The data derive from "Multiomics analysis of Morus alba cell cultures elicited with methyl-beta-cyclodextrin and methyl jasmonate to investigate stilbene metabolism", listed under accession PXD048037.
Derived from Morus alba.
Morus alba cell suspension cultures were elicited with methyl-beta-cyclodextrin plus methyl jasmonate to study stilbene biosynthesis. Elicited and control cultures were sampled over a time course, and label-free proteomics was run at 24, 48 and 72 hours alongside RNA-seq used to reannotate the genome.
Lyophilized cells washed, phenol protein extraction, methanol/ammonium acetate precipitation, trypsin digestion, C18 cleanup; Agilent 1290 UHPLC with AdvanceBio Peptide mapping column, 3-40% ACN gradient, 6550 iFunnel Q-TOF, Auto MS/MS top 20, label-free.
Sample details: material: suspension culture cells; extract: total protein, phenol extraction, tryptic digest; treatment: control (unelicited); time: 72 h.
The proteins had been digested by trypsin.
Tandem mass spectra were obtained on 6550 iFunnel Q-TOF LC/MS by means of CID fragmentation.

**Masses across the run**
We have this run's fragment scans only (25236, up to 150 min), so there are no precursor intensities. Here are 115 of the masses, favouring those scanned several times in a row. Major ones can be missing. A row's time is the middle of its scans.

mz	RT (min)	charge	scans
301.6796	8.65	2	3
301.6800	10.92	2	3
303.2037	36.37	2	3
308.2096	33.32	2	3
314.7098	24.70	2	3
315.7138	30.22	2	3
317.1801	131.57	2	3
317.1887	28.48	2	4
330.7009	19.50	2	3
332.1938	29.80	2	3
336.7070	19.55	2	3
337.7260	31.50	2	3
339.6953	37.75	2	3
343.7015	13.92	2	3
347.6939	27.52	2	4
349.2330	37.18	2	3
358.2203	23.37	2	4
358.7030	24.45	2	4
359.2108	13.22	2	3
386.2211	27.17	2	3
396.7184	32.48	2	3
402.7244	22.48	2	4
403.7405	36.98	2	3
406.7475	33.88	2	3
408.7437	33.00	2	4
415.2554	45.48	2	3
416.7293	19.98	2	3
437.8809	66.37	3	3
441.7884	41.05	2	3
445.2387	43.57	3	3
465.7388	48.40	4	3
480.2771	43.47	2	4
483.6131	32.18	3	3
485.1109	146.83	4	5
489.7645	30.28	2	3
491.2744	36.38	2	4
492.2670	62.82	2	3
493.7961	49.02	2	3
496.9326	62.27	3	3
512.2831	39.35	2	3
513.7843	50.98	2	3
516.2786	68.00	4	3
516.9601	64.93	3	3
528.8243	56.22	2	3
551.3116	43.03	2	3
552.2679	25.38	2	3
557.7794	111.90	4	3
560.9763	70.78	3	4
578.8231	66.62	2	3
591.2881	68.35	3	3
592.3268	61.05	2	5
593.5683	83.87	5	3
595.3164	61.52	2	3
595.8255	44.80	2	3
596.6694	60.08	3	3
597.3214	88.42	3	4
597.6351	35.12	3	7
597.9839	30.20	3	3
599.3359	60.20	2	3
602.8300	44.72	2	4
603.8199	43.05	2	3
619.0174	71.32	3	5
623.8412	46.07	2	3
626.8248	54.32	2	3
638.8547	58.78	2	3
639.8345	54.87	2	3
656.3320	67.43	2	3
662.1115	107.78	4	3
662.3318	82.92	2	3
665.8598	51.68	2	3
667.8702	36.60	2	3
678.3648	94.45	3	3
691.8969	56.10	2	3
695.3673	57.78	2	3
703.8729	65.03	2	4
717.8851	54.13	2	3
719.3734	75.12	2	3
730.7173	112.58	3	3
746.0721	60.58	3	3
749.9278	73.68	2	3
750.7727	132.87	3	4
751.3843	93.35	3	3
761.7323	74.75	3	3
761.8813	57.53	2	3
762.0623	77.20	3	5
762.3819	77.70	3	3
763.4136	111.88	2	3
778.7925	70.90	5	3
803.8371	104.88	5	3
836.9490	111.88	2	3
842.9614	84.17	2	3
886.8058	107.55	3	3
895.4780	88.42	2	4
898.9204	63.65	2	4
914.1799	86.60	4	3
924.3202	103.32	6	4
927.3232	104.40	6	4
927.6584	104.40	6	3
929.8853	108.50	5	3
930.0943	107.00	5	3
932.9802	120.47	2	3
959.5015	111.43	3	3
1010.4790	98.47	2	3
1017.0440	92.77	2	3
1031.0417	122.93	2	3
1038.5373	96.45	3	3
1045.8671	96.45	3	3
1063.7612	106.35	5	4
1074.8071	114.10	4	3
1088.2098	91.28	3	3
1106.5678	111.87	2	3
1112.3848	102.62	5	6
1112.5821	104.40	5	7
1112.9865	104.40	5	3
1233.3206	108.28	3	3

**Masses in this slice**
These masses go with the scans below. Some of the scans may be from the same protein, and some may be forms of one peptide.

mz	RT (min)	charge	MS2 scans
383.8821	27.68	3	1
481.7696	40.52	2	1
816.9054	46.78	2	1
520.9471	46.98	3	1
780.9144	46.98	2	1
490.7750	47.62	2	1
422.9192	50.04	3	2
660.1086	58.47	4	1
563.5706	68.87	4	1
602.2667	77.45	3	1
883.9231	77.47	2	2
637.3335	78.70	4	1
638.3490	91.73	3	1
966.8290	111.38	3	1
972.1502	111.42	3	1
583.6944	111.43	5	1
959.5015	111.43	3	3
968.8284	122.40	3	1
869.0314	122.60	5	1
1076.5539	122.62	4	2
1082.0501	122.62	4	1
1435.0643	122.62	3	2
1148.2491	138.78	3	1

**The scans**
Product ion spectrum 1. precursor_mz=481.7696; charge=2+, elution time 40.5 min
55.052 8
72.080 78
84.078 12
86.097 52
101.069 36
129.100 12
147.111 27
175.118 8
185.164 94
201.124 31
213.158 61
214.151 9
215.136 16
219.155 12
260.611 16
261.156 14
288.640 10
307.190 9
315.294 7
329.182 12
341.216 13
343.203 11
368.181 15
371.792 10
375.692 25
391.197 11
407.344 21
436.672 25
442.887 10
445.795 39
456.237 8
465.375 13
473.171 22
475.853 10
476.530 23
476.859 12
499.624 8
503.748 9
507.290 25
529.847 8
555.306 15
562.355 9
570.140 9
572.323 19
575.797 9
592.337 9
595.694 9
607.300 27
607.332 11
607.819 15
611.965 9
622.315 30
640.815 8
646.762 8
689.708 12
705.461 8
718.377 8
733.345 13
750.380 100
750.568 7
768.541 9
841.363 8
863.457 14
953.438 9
Sequence: VLQDVFNK - firm, 99%
Source protein: Protein ATEB1 homolog 2 (L484_005306, W9QQ60, Morus notabilis)
Ion assignments: 72.080 is Imm-V, 86.097 is Imm-L/I, 101.069 is Imm-Q, 147.111 is y_1, 185.164 is a_2, 213.158 is b_2, 261.156 is y_2, 341.216 is b_3, 375.692 is y_6 2+, 391.197 is y_3-NH3, 456.237 is b_4, 507.290 is y_4, 555.306 is b_5, 622.315 is y_5, 733.345 is y_6-NH3, 750.380 is y_6, 863.457 is y_7

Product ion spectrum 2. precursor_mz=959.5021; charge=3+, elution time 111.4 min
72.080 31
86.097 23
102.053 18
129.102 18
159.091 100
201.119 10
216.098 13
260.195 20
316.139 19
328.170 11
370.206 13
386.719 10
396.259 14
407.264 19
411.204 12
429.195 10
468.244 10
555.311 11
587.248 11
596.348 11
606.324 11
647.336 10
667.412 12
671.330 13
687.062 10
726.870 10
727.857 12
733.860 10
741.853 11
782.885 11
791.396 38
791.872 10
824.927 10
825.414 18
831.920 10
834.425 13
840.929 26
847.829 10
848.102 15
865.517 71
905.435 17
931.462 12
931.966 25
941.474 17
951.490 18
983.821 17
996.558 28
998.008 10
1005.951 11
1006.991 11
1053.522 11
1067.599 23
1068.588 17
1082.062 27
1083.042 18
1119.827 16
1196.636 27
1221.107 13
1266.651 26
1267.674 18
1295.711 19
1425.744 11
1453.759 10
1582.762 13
Sequence: VDVDELKPVAAEWEVEAMPTFLFLK - firm, 99%
Source protein: Thioredoxin H-type 1 (L484_021898, W9S3Z3, Morus notabilis)
Ion assignments: 72.080 is Imm-V, 86.097 is Imm-L/I, 129.102 is y_1-H2O, 159.091 is Imm-W, 260.195 is y_2, 396.259 is int KPVA, 407.264 is y_3, 429.195 is b_4, 468.244 is int PVAAE, 606.324 is int PTFLF, 667.412 is y_5, 671.330 is b_6, 726.870 is b_13 2+, 782.885 is b_14-NH3 2+, 791.396 is b_14 2+, 831.920 is b_15-H2O 2+, 840.929 is b_15 2+, 865.517 is y_7, 905.435 is b_16 2+, 931.966 is b_17-H2O 2+, 941.474 is y_16 2+, 996.558 is y_8, 1067.599 is y_9, 1196.636 is y_10, 1266.651 is b_12, 1295.711 is y_11

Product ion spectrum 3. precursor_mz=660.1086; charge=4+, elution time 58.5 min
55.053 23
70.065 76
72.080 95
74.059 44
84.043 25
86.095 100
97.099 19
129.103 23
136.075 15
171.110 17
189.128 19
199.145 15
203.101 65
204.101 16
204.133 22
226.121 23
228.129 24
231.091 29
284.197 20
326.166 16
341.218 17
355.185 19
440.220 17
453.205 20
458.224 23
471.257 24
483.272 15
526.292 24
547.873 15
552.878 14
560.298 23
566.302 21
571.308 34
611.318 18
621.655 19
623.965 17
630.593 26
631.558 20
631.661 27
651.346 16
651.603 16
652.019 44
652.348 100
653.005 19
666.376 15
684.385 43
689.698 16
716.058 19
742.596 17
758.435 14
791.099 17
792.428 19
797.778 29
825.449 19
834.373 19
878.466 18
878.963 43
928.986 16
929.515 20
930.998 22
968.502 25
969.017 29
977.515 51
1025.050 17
Sequence: TEGGILLPTTAQTKPQGGEVVAVGEGK - good, 90%
Source protein: 20 kDa chaperonin, chloroplastic (L484_004086, W9R4V1, Morus notabilis)
Ion assignments: 70.065 is Imm-P, 72.080 is Imm-V, 74.059 is y_1 2+, 84.043 is Imm-E-H2O, 86.095 is Imm-L/I, 129.103 is y_1-H2O, 171.110 is int GI, 199.145 is int VV, 203.101 is a_2, 204.133 is y_2, 284.197 is int GIL, 341.218 is int GGIL, 440.220 is b_5-H2O, 458.224 is b_5, 471.257 is y_5-H2O, 560.298 is y_6, 571.308 is b_6, 652.019 is y_20 3+, 652.348 is y_20 3+ iso1, 666.376 is b_7-H2O, 684.385 is b_7, 689.698 is y_21 3+, 758.435 is y_8, 792.428 is y_16 2+, 878.466 is y_18 2+, 928.986 is y_19 2+, 968.502 is y_20-H2O 2+, 969.017 is y_20-NH3 2+, 977.515 is y_20 2+, 1025.050 is y_21-H2O 2+

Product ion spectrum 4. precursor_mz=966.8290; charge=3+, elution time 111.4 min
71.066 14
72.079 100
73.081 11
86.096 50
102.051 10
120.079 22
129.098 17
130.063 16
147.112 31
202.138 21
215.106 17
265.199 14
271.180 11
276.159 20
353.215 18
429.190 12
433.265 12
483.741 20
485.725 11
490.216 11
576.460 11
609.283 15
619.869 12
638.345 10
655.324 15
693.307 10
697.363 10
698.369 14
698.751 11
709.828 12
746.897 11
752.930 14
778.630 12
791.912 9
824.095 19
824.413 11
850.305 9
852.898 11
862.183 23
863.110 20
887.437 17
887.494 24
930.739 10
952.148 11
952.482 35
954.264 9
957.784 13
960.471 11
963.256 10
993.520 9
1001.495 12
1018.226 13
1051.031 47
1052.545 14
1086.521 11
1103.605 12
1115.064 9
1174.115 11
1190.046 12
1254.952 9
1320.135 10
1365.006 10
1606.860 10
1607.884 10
Sequence: unidentified

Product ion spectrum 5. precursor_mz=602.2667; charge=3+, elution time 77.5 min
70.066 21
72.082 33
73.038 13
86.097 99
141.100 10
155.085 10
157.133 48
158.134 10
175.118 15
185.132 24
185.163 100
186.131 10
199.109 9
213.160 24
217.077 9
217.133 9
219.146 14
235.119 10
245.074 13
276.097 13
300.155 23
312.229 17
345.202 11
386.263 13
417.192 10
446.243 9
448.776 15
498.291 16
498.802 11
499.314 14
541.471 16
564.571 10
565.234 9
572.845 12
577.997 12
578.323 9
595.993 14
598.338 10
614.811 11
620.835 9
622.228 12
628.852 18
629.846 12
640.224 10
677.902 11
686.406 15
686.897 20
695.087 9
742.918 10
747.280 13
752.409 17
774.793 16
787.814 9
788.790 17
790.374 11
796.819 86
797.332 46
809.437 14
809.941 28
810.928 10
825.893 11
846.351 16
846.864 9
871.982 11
Sequence: unassigned

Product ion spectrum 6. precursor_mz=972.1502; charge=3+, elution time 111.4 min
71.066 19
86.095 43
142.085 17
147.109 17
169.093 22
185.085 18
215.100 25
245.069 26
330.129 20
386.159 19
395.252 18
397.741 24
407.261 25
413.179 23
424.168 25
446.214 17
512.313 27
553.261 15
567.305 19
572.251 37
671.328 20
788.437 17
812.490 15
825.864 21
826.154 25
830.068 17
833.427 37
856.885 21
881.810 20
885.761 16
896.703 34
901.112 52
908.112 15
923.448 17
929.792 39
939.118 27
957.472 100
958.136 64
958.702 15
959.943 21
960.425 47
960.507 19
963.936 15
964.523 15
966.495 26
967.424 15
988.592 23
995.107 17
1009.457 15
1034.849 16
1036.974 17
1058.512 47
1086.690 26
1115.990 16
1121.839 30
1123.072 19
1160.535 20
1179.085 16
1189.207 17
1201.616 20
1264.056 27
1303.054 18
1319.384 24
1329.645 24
Sequence: unidentified

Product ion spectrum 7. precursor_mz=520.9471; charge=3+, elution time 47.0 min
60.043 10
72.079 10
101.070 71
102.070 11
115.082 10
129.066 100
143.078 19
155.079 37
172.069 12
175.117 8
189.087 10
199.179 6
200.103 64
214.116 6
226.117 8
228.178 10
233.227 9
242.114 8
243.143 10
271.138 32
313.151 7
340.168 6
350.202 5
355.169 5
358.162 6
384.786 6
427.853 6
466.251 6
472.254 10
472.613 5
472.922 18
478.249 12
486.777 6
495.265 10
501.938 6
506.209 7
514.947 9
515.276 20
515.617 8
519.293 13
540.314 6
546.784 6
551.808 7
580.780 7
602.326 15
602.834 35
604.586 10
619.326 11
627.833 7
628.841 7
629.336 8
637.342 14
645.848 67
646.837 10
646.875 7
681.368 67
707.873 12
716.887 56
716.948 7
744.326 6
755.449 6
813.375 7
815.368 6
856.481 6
Sequence: GAAASTIDEVKETIR - firm, 99%
Source protein: Succinate--CoA ligase [ADP-forming] subunit beta, mitochondrial (L484_005931, W9R0G6, Morus notabilis)
Ion assignments: 72.079 is Imm-V, 101.070 is a_2, 129.066 is b_2, 175.117 is y_1, 189.087 is int ST, 200.103 is b_3, 214.116 is int AAA, 243.143 is a_4, 271.138 is b_4, 358.162 is int IDE, 495.265 is y_8 2+, 501.938 is y_14 3+, 514.947 is prec-H2O 3+, 515.276 is prec-NH3 3+, 551.808 is y_9 2+, 602.326 is y_10 2+, 637.342 is y_11-NH3 2+, 645.848 is y_11 2+, 681.368 is y_12 2+, 707.873 is y_13-H2O 2+, 716.887 is y_13 2+, 856.481 is y_7-H2O

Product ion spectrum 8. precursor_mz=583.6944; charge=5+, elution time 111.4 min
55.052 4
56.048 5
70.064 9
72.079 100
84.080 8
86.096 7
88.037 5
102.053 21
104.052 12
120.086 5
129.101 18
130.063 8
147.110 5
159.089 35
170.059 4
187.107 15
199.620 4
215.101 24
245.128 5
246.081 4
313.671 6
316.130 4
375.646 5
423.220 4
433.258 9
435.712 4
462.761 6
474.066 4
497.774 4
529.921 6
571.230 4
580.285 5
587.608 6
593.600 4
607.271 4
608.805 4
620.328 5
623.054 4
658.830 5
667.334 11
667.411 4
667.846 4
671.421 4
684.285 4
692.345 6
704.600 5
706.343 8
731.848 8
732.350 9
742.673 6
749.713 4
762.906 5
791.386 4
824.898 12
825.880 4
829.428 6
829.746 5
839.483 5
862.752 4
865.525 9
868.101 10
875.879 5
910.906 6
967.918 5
Sequence: VDVDELKPVAAEWEVEAMPTFLFLK + a potassium ion in place of a proton (+37.956 Da) (site open) - tentative, 40%
Source protein: Thioredoxin H-type 1 (L484_021898, W9S3Z3, Morus notabilis), if the peptide is right
Ion assignments: 70.064 is Imm-P, 72.079 is Imm-V, 84.080 is Imm-K-NH3, 86.096 is Imm-L/I, 102.053 is Imm-E, 104.052 is Imm-M, 129.101 is y_1-H2O, 147.110 is y_1, 159.089 is Imm-W, 187.107 is a_2, 215.101 is b_2, 433.258 is y_7 2+, 580.285 is prec-NH3 5+, 608.805 is y_10-H2O 2+, 658.830 is y_11-NH3 2+, 667.334 is y_11 2+, 667.411 is y_5, 731.848 is y_12 2+, 732.350 is y_12 2+ iso1, 791.386 is b_14 2+, 824.898 is y_13 2+, 829.428 is y_21 3+, 865.525 is y_7

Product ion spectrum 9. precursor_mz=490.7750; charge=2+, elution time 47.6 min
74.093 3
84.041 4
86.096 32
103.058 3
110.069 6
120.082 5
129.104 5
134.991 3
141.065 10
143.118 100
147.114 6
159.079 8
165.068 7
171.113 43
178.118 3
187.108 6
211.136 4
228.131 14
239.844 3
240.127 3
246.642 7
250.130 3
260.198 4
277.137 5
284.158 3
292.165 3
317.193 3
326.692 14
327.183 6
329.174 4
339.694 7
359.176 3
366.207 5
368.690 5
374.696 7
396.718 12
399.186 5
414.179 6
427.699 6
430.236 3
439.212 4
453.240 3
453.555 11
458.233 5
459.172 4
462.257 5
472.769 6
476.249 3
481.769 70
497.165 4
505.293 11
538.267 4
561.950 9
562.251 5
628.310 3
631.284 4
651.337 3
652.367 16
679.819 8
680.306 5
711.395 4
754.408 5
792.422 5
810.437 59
Sequence: GLGTFTSGLK - firm, 99%
Source protein: Succinate--CoA ligase [ADP-forming] subunit beta, mitochondrial (L484_005931, W9R0G6, Morus notabilis)
Ion assignments: 86.096 is Imm-L/I, 120.082 is Imm-F, 143.118 is a_2, 147.114 is y_1, 171.113 is b_2, 228.131 is b_3, 260.198 is y_2, 326.692 is y_6 2+, 396.718 is y_8-H2O 2+, 458.233 is b_5-H2O, 462.257 is y_9 2+, 476.249 is b_5, 481.769 is prec-H2O 2+, 505.293 is y_5, 652.367 is y_6, 792.422 is y_8-H2O, 810.437 is y_8

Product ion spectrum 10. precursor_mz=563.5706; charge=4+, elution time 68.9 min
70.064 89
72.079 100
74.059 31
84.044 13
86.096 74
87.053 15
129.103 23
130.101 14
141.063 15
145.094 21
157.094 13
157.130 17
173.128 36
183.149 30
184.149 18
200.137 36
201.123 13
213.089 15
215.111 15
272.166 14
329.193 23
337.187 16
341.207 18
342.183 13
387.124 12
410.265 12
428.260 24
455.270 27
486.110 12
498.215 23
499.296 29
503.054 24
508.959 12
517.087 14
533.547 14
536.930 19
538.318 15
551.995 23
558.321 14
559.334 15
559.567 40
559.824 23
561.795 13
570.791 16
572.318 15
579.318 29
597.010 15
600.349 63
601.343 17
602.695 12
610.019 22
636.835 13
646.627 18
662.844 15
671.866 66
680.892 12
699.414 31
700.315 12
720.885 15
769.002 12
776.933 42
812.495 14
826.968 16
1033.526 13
Sequence: NINIHIHAGTSLAPIVTAVGPR - good, 90%
Source protein: Large proline-rich protein BAG6 (L484_011666, W9RF91, Morus notabilis)
Ion assignments: 70.064 is Imm-P, 72.079 is Imm-V, 74.059 is Imm-T, 86.096 is Imm-L/I, 173.128 is int SL-CO, 200.137 is a_2, 201.123 is int SL, 272.166 is y_2, 329.193 is y_3, 341.207 is y_7-H2O 2+, 342.183 is b_3, 428.260 is y_4, 455.270 is y_9 2+, 499.296 is y_5, 570.791 is b_11-H2O 2+, 600.349 is y_6, 671.866 is b_13 2+, 699.414 is y_7, 776.933 is b_15 2+, 812.495 is y_8

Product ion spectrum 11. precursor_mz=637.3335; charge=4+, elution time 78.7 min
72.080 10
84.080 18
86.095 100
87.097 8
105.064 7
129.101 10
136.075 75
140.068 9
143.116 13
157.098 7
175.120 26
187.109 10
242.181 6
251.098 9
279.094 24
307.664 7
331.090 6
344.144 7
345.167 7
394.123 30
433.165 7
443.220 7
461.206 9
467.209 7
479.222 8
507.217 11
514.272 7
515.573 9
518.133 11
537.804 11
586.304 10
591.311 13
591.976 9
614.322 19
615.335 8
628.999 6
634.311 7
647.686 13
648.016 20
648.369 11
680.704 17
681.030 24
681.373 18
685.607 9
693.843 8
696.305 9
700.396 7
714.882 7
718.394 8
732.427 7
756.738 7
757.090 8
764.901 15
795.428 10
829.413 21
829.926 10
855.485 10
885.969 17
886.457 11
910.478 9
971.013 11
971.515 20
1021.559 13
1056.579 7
Sequence: YDDIVGILETDDVKDLKPLNDR - good, 90%
Source protein: 20 kDa chaperonin, chloroplastic (L484_004086, W9R4V1, Morus notabilis)
Ion assignments: 72.080 is Imm-V, 84.080 is Imm-K-NH3, 86.095 is Imm-L/I, 129.101 is int VG-CO, 136.075 is Imm-Y, 157.098 is int VG, 175.120 is y_1, 279.094 is b_2, 307.664 is y_5 2+, 344.144 is int DDI, 394.123 is b_3, 507.217 is b_4, 614.322 is y_5, 647.686 is y_17 3+, 648.016 is y_17 3+ iso1, 680.704 is y_18 3+, 718.394 is y_19 3+, 756.738 is y_20 3+, 764.901 is y_13 2+, 829.413 is y_14 2+, 885.969 is y_15 2+, 971.013 is y_17 2+, 971.515 is y_17 2+ iso1

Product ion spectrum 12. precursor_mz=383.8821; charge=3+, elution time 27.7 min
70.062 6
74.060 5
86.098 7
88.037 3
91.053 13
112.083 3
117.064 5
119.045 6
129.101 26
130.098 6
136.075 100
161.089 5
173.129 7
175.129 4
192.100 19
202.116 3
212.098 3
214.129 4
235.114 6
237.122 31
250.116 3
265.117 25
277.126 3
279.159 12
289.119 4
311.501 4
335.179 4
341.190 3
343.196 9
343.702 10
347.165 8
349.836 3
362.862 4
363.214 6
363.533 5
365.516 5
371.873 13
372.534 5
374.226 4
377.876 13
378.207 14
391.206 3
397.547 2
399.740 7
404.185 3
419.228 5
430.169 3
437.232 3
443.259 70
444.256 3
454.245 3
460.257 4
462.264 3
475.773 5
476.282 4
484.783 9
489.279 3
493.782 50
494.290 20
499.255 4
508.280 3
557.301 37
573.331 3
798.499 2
Sequence: YTSIKPLGDR - firm, 99%
Source protein: 20 kDa chaperonin, chloroplastic (L484_004086, W9R4V1, Morus notabilis)
Ion assignments: 70.062 is Imm-P, 74.060 is Imm-T, 86.098 is Imm-L/I, 136.075 is Imm-Y, 237.122 is a_2, 265.117 is b_2, 343.196 is y_6 2+, 347.165 is y_3, 377.876 is prec-H2O 3+, 378.207 is prec-NH3 3+, 399.740 is y_7 2+, 443.259 is y_8 2+, 484.783 is y_9-H2O 2+, 493.782 is y_9 2+, 557.301 is y_5

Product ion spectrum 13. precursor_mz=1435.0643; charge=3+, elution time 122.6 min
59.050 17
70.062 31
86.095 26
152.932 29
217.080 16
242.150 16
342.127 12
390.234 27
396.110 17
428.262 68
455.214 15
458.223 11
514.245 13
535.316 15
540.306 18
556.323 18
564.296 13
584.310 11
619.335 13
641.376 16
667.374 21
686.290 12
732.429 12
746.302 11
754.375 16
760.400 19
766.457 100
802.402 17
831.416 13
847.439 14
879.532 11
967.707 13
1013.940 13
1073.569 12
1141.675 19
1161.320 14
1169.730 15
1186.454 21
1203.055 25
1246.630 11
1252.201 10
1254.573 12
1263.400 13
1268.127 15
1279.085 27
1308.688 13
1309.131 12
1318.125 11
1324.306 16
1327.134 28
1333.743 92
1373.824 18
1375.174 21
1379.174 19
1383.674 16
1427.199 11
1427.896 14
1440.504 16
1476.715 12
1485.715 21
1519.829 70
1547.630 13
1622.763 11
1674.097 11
Sequence: LYIQTLDPADEDKFDFDILDTTTIWPEDLIPLQPVGR - good, 90%
Source protein: Catalase (A0A6G8IRL7, Morus alba)
Ion assignments: 70.062 is Imm-P, 86.095 is Imm-L/I, 217.080 is int DT, 242.150 is int IQ, 342.127 is int PED, 390.234 is b_3, 428.262 is y_4, 455.214 is int PEDL, 458.223 is int QTLD, 556.323 is y_5, 619.335 is b_5, 667.374 is y_12 2+, 732.429 is b_6, 766.457 is y_7, 847.439 is b_7, 879.532 is y_8, 1073.569 is y_19-H2O 2+, 1327.134 is b_23-H2O 2+, 1333.743 is y_12, 1383.674 is b_24-H2O 2+, 1476.715 is b_25-H2O 2+, 1485.715 is b_25 2+, 1519.829 is y_13

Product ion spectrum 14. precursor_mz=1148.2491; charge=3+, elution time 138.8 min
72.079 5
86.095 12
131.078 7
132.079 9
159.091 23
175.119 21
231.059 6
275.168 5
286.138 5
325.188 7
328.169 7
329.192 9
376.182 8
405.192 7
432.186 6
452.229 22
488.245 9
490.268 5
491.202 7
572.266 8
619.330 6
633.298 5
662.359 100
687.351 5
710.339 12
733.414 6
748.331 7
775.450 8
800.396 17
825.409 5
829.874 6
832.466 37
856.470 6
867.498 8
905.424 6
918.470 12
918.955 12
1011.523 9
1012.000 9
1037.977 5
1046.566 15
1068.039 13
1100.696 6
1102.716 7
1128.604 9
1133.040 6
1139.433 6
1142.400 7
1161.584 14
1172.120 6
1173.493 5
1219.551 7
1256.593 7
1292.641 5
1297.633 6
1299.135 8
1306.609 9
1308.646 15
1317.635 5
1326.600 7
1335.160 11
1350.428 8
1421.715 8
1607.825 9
Sequence: VLDFLSFHPESMLTFAWLFDDVGIPINYR - good, 90%
Source protein: Catalase (A0A6G8IRL7, Morus alba)
Ion assignments: 72.079 is Imm-V, 86.095 is Imm-L/I, 159.091 is Imm-W, 175.119 is y_1, 231.059 is int DD, 325.188 is int PIN, 405.192 is int FAW, 452.229 is y_3, 662.359 is y_5, 775.450 is y_6, 800.396 is b_14-H2O 2+, 832.466 is y_7, 918.470 is b_16 2+, 1011.523 is y_17-H2O 2+, 1012.000 is y_17-NH3 2+, 1046.566 is y_9, 1068.039 is b_18 2+, 1161.584 is y_10, 1256.593 is b_21 2+, 1308.646 is y_11, 1421.715 is y_12, 1607.825 is y_13

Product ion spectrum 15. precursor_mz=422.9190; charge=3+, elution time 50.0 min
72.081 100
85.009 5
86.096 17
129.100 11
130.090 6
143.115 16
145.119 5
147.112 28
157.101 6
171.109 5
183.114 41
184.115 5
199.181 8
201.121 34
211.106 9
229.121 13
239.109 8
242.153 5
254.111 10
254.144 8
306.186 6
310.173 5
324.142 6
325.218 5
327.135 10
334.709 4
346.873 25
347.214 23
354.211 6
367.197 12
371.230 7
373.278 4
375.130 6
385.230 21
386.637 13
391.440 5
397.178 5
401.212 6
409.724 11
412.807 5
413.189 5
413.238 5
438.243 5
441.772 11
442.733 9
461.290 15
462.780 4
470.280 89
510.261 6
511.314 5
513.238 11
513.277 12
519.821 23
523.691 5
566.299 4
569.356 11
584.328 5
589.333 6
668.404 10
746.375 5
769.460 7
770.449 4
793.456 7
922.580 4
Sequence: EVVGLTGHTLLK - firm, 99%
Source protein: 2Fe-2S ferredoxin-type domain-containing protein (L484_007445, W9R7K3, Morus notabilis)
Ion assignments: 72.081 is Imm-V, 86.096 is Imm-L/I, 147.112 is y_1, 201.121 is a_2, 211.106 is b_2-H2O, 229.121 is b_2, 310.173 is b_3-H2O, 334.709 is y_6 2+, 367.197 is b_4-H2O, 371.230 is int VGLT, 373.278 is y_3, 385.230 is y_7 2+, 441.772 is y_8 2+, 470.280 is y_9 2+, 511.314 is y_10-NH3 2+, 519.821 is y_10 2+, 569.356 is y_11 2+, 668.404 is y_6, 769.460 is y_7

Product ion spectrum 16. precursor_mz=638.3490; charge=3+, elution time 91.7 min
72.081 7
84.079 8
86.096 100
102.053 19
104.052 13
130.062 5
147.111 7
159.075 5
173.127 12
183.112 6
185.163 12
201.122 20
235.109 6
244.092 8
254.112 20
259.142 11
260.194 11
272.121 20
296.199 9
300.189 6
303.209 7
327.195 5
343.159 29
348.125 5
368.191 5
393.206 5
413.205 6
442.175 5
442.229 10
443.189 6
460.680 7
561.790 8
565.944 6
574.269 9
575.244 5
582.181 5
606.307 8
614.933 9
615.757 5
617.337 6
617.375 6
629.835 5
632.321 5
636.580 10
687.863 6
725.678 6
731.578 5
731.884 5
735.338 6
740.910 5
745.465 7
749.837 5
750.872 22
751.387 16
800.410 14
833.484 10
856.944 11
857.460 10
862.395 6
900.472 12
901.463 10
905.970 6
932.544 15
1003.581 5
Sequence: LSLVNEMYFAITLDRK - good, 90%
Source protein: Succinate--CoA ligase [ADP-forming] subunit beta, mitochondrial (L484_005931, W9R0G6, Morus notabilis)
Ion assignments: 72.081 is Imm-V, 84.079 is Imm-K-NH3, 86.096 is Imm-L/I, 102.053 is Imm-E, 104.052 is Imm-M, 147.111 is y_1, 173.127 is a_2, 183.112 is b_2-H2O, 201.122 is b_2, 296.199 is b_3-H2O, 300.189 is int SLV, 303.209 is y_2, 343.159 is int VNE, 442.175 is int MYF, 745.465 is y_6, 750.872 is y_12 2+, 800.410 is y_13 2+, 856.944 is y_14 2+, 900.472 is y_15 2+

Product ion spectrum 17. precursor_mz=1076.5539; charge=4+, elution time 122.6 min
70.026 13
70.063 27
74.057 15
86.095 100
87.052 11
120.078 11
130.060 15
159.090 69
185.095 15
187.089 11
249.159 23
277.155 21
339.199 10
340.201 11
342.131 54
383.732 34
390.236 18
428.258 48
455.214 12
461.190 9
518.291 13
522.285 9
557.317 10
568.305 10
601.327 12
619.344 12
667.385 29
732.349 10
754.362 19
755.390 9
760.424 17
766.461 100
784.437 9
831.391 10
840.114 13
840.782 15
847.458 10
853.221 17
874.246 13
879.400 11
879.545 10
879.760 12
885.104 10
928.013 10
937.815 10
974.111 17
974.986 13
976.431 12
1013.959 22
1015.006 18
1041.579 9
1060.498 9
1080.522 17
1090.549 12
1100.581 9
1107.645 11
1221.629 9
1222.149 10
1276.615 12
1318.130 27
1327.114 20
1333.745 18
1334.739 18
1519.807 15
The same neutral mass as scan 13, at another charge and at about the same time. Recurring here: scan 13's b_5, b_7, y_4, y_7, y_8, y_12, y_12 2+ and y_13.
Sequence: LYIQTLDPADEDKFDFDILDTTTIWPEDLIPLQPVGR - good, 90%
Source protein: Catalase (A0A6G8IRL7, Morus alba)
Ion assignments: 70.063 is Imm-P, 86.095 is Imm-L/I, 120.078 is Imm-F, 159.090 is Imm-W, 249.159 is a_2, 277.155 is b_2, 339.199 is int PLQ, 342.131 is int PED, 383.732 is y_7 2+, 390.236 is b_3, 428.258 is y_4, 455.214 is int PEDL, 518.291 is b_4, 601.327 is b_5-H2O, 619.344 is b_5, 667.385 is y_12 2+, 760.424 is y_13 2+, 766.461 is y_7, 847.458 is b_7, 879.545 is y_8, 1013.959 is b_17 2+, 1107.645 is y_10, 1276.615 is b_22-H2O 2+, 1327.114 is b_23-H2O 2+, 1333.745 is y_12, 1334.739 is y_12 iso1, 1519.807 is y_13

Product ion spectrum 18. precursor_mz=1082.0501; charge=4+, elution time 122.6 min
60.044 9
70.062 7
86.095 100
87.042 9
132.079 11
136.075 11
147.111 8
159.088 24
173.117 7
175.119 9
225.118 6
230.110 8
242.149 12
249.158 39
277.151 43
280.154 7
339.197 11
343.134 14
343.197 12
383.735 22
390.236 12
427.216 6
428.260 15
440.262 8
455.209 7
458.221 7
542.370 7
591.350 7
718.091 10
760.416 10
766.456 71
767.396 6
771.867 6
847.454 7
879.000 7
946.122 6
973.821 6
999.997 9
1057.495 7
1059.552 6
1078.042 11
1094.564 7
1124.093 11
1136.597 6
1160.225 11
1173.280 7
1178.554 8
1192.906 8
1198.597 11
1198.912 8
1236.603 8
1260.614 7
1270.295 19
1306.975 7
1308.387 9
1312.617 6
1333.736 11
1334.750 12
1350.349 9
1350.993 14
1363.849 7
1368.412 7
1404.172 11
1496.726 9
Sequence: LYIQTLDPADEDKFDFDILDTTTIWPEDLIPLQPVGR plus a sodium ion in place of a proton (+21.982 Da), site not determined - tentative, 40%
Source protein: Catalase (A0A6G8IRL7, Morus alba), if the peptide is right
Ion assignments: 70.062 is Imm-P, 86.095 is Imm-L/I, 136.075 is Imm-Y, 175.119 is y_1, 242.149 is int IQ, 249.158 is a_2, 277.151 is b_2, 343.197 is int IQT, 383.735 is y_7 2+, 390.236 is b_3, 427.216 is int TLDP, 428.260 is y_4, 455.209 is int PEDL, 458.221 is int QTLD, 760.416 is y_13 2+, 766.456 is y_7, 847.454 is b_7, 1160.225 is y_30 3+, 1198.597 is y_31 3+, 1333.736 is y_12, 1334.750 is y_12 iso1, 1350.349 is y_35 3+, 1496.726 is b_25 2+

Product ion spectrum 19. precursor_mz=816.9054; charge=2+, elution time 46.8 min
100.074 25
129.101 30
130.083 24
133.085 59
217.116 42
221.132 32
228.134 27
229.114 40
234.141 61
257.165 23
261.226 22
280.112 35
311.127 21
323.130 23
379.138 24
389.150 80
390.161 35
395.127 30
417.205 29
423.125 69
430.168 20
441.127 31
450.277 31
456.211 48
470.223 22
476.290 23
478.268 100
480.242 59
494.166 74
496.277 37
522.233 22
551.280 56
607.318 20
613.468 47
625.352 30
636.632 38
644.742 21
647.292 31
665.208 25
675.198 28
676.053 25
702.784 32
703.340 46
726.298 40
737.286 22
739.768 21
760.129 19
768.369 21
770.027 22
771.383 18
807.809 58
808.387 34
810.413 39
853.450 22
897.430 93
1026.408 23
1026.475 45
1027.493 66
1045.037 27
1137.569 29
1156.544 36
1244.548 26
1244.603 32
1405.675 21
Sequence: LNIHEYQGAELMSK - good, 90%
Source protein: Succinate--CoA ligase [ADP-forming] subunit beta, mitochondrial (L484_005931, W9R0G6, Morus notabilis)
Ion assignments: 129.101 is y_1-H2O, 217.116 is y_2-NH3, 228.134 is b_2, 607.318 is b_5, 703.340 is y_12 2+, 808.387 is prec-NH3 2+, 1405.675 is y_12

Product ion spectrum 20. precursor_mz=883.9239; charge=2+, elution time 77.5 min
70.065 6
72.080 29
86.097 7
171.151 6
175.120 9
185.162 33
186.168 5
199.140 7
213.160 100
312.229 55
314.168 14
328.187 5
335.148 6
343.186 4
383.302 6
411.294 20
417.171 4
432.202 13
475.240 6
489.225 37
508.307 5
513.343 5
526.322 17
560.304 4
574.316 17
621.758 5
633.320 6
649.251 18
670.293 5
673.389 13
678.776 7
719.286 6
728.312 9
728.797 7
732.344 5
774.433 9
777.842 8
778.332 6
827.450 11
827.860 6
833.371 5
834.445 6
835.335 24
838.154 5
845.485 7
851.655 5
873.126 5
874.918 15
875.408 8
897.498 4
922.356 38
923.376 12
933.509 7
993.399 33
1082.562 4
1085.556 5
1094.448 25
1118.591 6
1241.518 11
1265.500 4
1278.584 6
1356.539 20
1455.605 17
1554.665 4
Sequence: LVVVDFTASWC[Carbamidomethyl]GPC[Carbamidomethyl]R - firm, 99%
Source protein: Thioredoxin H-type 1 (L484_021898, W9S3Z3, Morus notabilis)
Ion assignments: 70.065 is Imm-P, 72.080 is Imm-V, 86.097 is Imm-L/I, 175.120 is y_1, 185.162 is a_2, 186.168 is a_2 iso1, 213.160 is b_2, 312.229 is b_3, 314.168 is int VVD, 335.148 is y_2, 383.302 is a_4, 411.294 is b_4, 432.202 is y_3, 489.225 is y_4, 508.307 is b_5-H2O, 526.322 is b_5, 649.251 is y_5, 673.389 is b_6, 678.776 is y_11 2+, 728.312 is y_12 2+, 774.433 is b_7, 777.842 is y_13 2+, 827.450 is b_8-H2O, 835.335 is y_6, 845.485 is b_8, 874.918 is prec-H2O 2+, 875.408 is prec-NH3 2+, 922.356 is y_7, 993.399 is y_8, 1094.448 is y_9, 1118.591 is b_10, 1241.518 is y_10, 1356.539 is y_11, 1455.605 is y_12, 1554.665 is y_13

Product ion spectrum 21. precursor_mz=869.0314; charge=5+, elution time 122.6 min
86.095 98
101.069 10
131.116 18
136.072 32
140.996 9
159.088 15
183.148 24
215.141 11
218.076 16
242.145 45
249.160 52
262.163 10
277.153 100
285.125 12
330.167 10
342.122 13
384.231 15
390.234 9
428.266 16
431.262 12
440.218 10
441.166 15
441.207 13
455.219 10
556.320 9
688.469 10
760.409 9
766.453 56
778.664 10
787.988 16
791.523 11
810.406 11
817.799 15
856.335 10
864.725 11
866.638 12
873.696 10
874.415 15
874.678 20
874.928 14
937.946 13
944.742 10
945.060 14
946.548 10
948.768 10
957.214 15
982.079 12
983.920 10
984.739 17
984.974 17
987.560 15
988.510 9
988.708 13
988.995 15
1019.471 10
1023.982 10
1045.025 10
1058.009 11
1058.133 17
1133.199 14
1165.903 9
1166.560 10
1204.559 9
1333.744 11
Sequence: LYIQTLDPADEDKFDFDILDTTTIWPEDLIPLQPVGR, carrying a calcium ion in place of two protons (+37.947 Da) at an undetermined site - tentative, 40%
Source protein: Catalase (A0A6G8IRL7, Morus alba), if the peptide is right
Ion assignments: 86.095 is Imm-L/I, 101.069 is Imm-Q, 249.160 is a_2, 277.153 is b_2, 330.167 is int TLD, 390.234 is b_3, 428.266 is y_4, 556.320 is y_5, 760.409 is y_13 2+, 766.453 is y_7, 874.415 is b_15-NH3 2+, 1045.025 is y_18 2+, 1133.199 is y_29 3+, 1333.744 is y_12

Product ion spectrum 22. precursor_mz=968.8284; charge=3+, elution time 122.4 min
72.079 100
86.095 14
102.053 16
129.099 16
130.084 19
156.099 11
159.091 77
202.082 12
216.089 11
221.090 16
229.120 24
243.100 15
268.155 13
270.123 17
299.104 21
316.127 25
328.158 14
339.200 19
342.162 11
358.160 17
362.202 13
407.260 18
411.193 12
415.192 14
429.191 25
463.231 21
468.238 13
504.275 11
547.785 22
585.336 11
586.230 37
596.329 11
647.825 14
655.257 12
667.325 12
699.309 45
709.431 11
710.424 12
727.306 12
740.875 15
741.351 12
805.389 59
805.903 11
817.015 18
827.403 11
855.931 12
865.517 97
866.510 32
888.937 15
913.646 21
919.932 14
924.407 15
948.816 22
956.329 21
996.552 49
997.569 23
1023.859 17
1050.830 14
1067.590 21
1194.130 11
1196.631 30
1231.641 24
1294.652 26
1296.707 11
Relative to scan 2, the neutral mass is about 27.98 Da heavier. The peaks in common include scan 2's y_3, y_7, y_8, y_9 and y_10. Moved by the same mass, divided by the ion's charge: that scan's b_6 to 699.309, b_12 to 1294.652, b_13 2+ to 740.875, b_14 2+ to 805.389.
Sequence: [Formyl]-VDVDELKPVAAEWEVEAMPTFLFLK - good, 85%
Source protein: Thioredoxin H-type 1 (L484_021898, W9S3Z3, Morus notabilis)
Ion assignments: 72.079 is Imm-V, 86.095 is Imm-L/I, 102.053 is Imm-E, 130.084 is y_1-NH3, 159.091 is Imm-W, 243.100 is b_2, 316.127 is int EW, 339.200 is int PVAA, 342.162 is b_3, 358.160 is int DEL, 362.202 is int TFL, 407.260 is y_3, 415.192 is int WEV, 468.238 is int PVAAE, 547.785 is b_10 2+, 586.230 is b_5, 647.825 is b_12 2+, 699.309 is b_6, 740.875 is b_13 2+, 805.389 is b_14 2+, 805.903 is y_13 2+, 827.403 is b_7, 865.517 is y_7, 996.552 is y_8, 1067.590 is y_9, 1196.631 is y_10, 1294.652 is b_12

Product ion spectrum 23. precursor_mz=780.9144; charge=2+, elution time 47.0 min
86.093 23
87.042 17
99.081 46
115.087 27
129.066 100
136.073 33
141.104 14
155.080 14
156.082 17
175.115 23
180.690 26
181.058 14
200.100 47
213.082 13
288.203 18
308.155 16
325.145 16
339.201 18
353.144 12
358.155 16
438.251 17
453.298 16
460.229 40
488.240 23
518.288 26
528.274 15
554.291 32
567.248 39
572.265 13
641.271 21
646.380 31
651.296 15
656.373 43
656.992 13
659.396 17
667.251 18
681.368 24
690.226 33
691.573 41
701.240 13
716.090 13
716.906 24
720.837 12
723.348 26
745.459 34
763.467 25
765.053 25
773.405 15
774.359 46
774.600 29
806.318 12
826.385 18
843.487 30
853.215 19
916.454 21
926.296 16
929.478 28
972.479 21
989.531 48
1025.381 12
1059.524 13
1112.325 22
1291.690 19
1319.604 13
The same neutral mass as scan 7, in a different charge state and at about the same time. The peaks in common include scan 7's b_2, b_3 and y_12 2+.
Sequence: GAAASTIDEVKETIR - firm, 99%
Source protein: Succinate--CoA ligase [ADP-forming] subunit beta, mitochondrial (L484_005931, W9R0G6, Morus notabilis)
Ion assignments: 129.066 is b_2, 200.100 is b_3, 288.203 is y_2, 518.288 is y_4, 554.291 is b_7-H2O, 646.380 is y_5, 681.368 is y_12 2+, 745.459 is y_6, 989.531 is y_8

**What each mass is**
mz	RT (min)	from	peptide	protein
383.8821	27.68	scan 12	YTSIKPLGDR	20 kDa chaperonin, chloroplastic (W9R4V1)
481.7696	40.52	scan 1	VLQDVFNK	Protein ATEB1 homolog 2 (W9QQ60)
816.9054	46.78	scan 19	LNIHEYQGAELMSK	Succinate--CoA ligase [ADP-forming] subunit beta, mitochondrial (W9R0G6)
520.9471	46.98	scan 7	GAAASTIDEVKETIR	Succinate--CoA ligase [ADP-forming] subunit beta, mitochondrial (W9R0G6)
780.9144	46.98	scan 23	GAAASTIDEVKETIR	Succinate--CoA ligase [ADP-forming] subunit beta, mitochondrial (W9R0G6)
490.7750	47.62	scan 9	GLGTFTSGLK	Succinate--CoA ligase [ADP-forming] subunit beta, mitochondrial (W9R0G6)
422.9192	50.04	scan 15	EVVGLTGHTLLK	2Fe-2S ferredoxin-type domain-containing protein (W9R7K3)
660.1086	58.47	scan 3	TEGGILLPTTAQTKPQGGEVVAVGEGK	20 kDa chaperonin, chloroplastic (W9R4V1)
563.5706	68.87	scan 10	NINIHIHAGTSLAPIVTAVGPR	Large proline-rich protein BAG6 (W9RF91)
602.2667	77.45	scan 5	no label	-
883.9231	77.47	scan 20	LVVVDFTASWC[Carbamidomethyl]GPC[Carbamidomethyl]R	Thioredoxin H-type 1 (W9S3Z3)
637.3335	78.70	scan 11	YDDIVGILETDDVKDLKPLNDR	20 kDa chaperonin, chloroplastic (W9R4V1)
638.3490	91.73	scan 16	LSLVNEMYFAITLDRK	Succinate--CoA ligase [ADP-forming] subunit beta, mitochondrial (W9R0G6)
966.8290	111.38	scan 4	no label	-
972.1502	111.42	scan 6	no label	-
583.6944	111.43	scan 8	VDVDELKPVAAEWEVEAMPTFLFLK with a potassium ion in place of a proton (+37.956 Da); the site is not settled (only a guess)	Thioredoxin H-type 1 (W9S3Z3), if the peptide is right
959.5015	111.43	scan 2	VDVDELKPVAAEWEVEAMPTFLFLK	Thioredoxin H-type 1 (W9S3Z3)
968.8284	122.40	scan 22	[Formyl]-VDVDELKPVAAEWEVEAMPTFLFLK	Thioredoxin H-type 1 (W9S3Z3)
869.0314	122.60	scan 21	LYIQTLDPADEDKFDFDILDTTTIWPEDLIPLQPVGR with a calcium ion in place of two protons (+37.947 Da) (unlocalised) (only a guess)	Catalase (A0A6G8IRL7), if the peptide is right
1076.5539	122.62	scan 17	LYIQTLDPADEDKFDFDILDTTTIWPEDLIPLQPVGR	Catalase (A0A6G8IRL7)
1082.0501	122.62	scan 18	LYIQTLDPADEDKFDFDILDTTTIWPEDLIPLQPVGR with a sodium ion in place of a proton (+21.982 Da) (unlocalised) (only a guess)	Catalase (A0A6G8IRL7), if the peptide is right
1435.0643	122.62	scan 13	LYIQTLDPADEDKFDFDILDTTTIWPEDLIPLQPVGR	Catalase (A0A6G8IRL7)
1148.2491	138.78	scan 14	VLDFLSFHPESMLTFAWLFDDVGIPINYR	Catalase (A0A6G8IRL7)

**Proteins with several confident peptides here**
- Scans 2, 20 and 22: 2 peptides of Thioredoxin H-type 1 (L484_021898, W9S3Z3, Morus notabilis). These scans cover residues 88-102 and 123-147 of its 174 residues. Scan 8 may belong here too.
- Scans 3, 11 and 12: 3 peptides of 20 kDa chaperonin, chloroplastic (L484_004086, W9R4V1, Morus notabilis). These scans cover residues 61-70, 82-108 and 147-168 of its 255 residues.
- Scans 7, 9, 16, 19 and 23: 4 peptides of Succinate--CoA ligase [ADP-forming] subunit beta, mitochondrial (L484_005931, W9R0G6, Morus notabilis). These scans cover residues 28-41, 49-63, 84-93 and 137-152 of its 422 residues.
- Scans 13, 14 and 17: 2 peptides of Catalase (A0A6G8IRL7, Morus alba). These scans cover residues 172-200 and 269-305 of its 492 residues. Scans 18 and 21 may belong here too.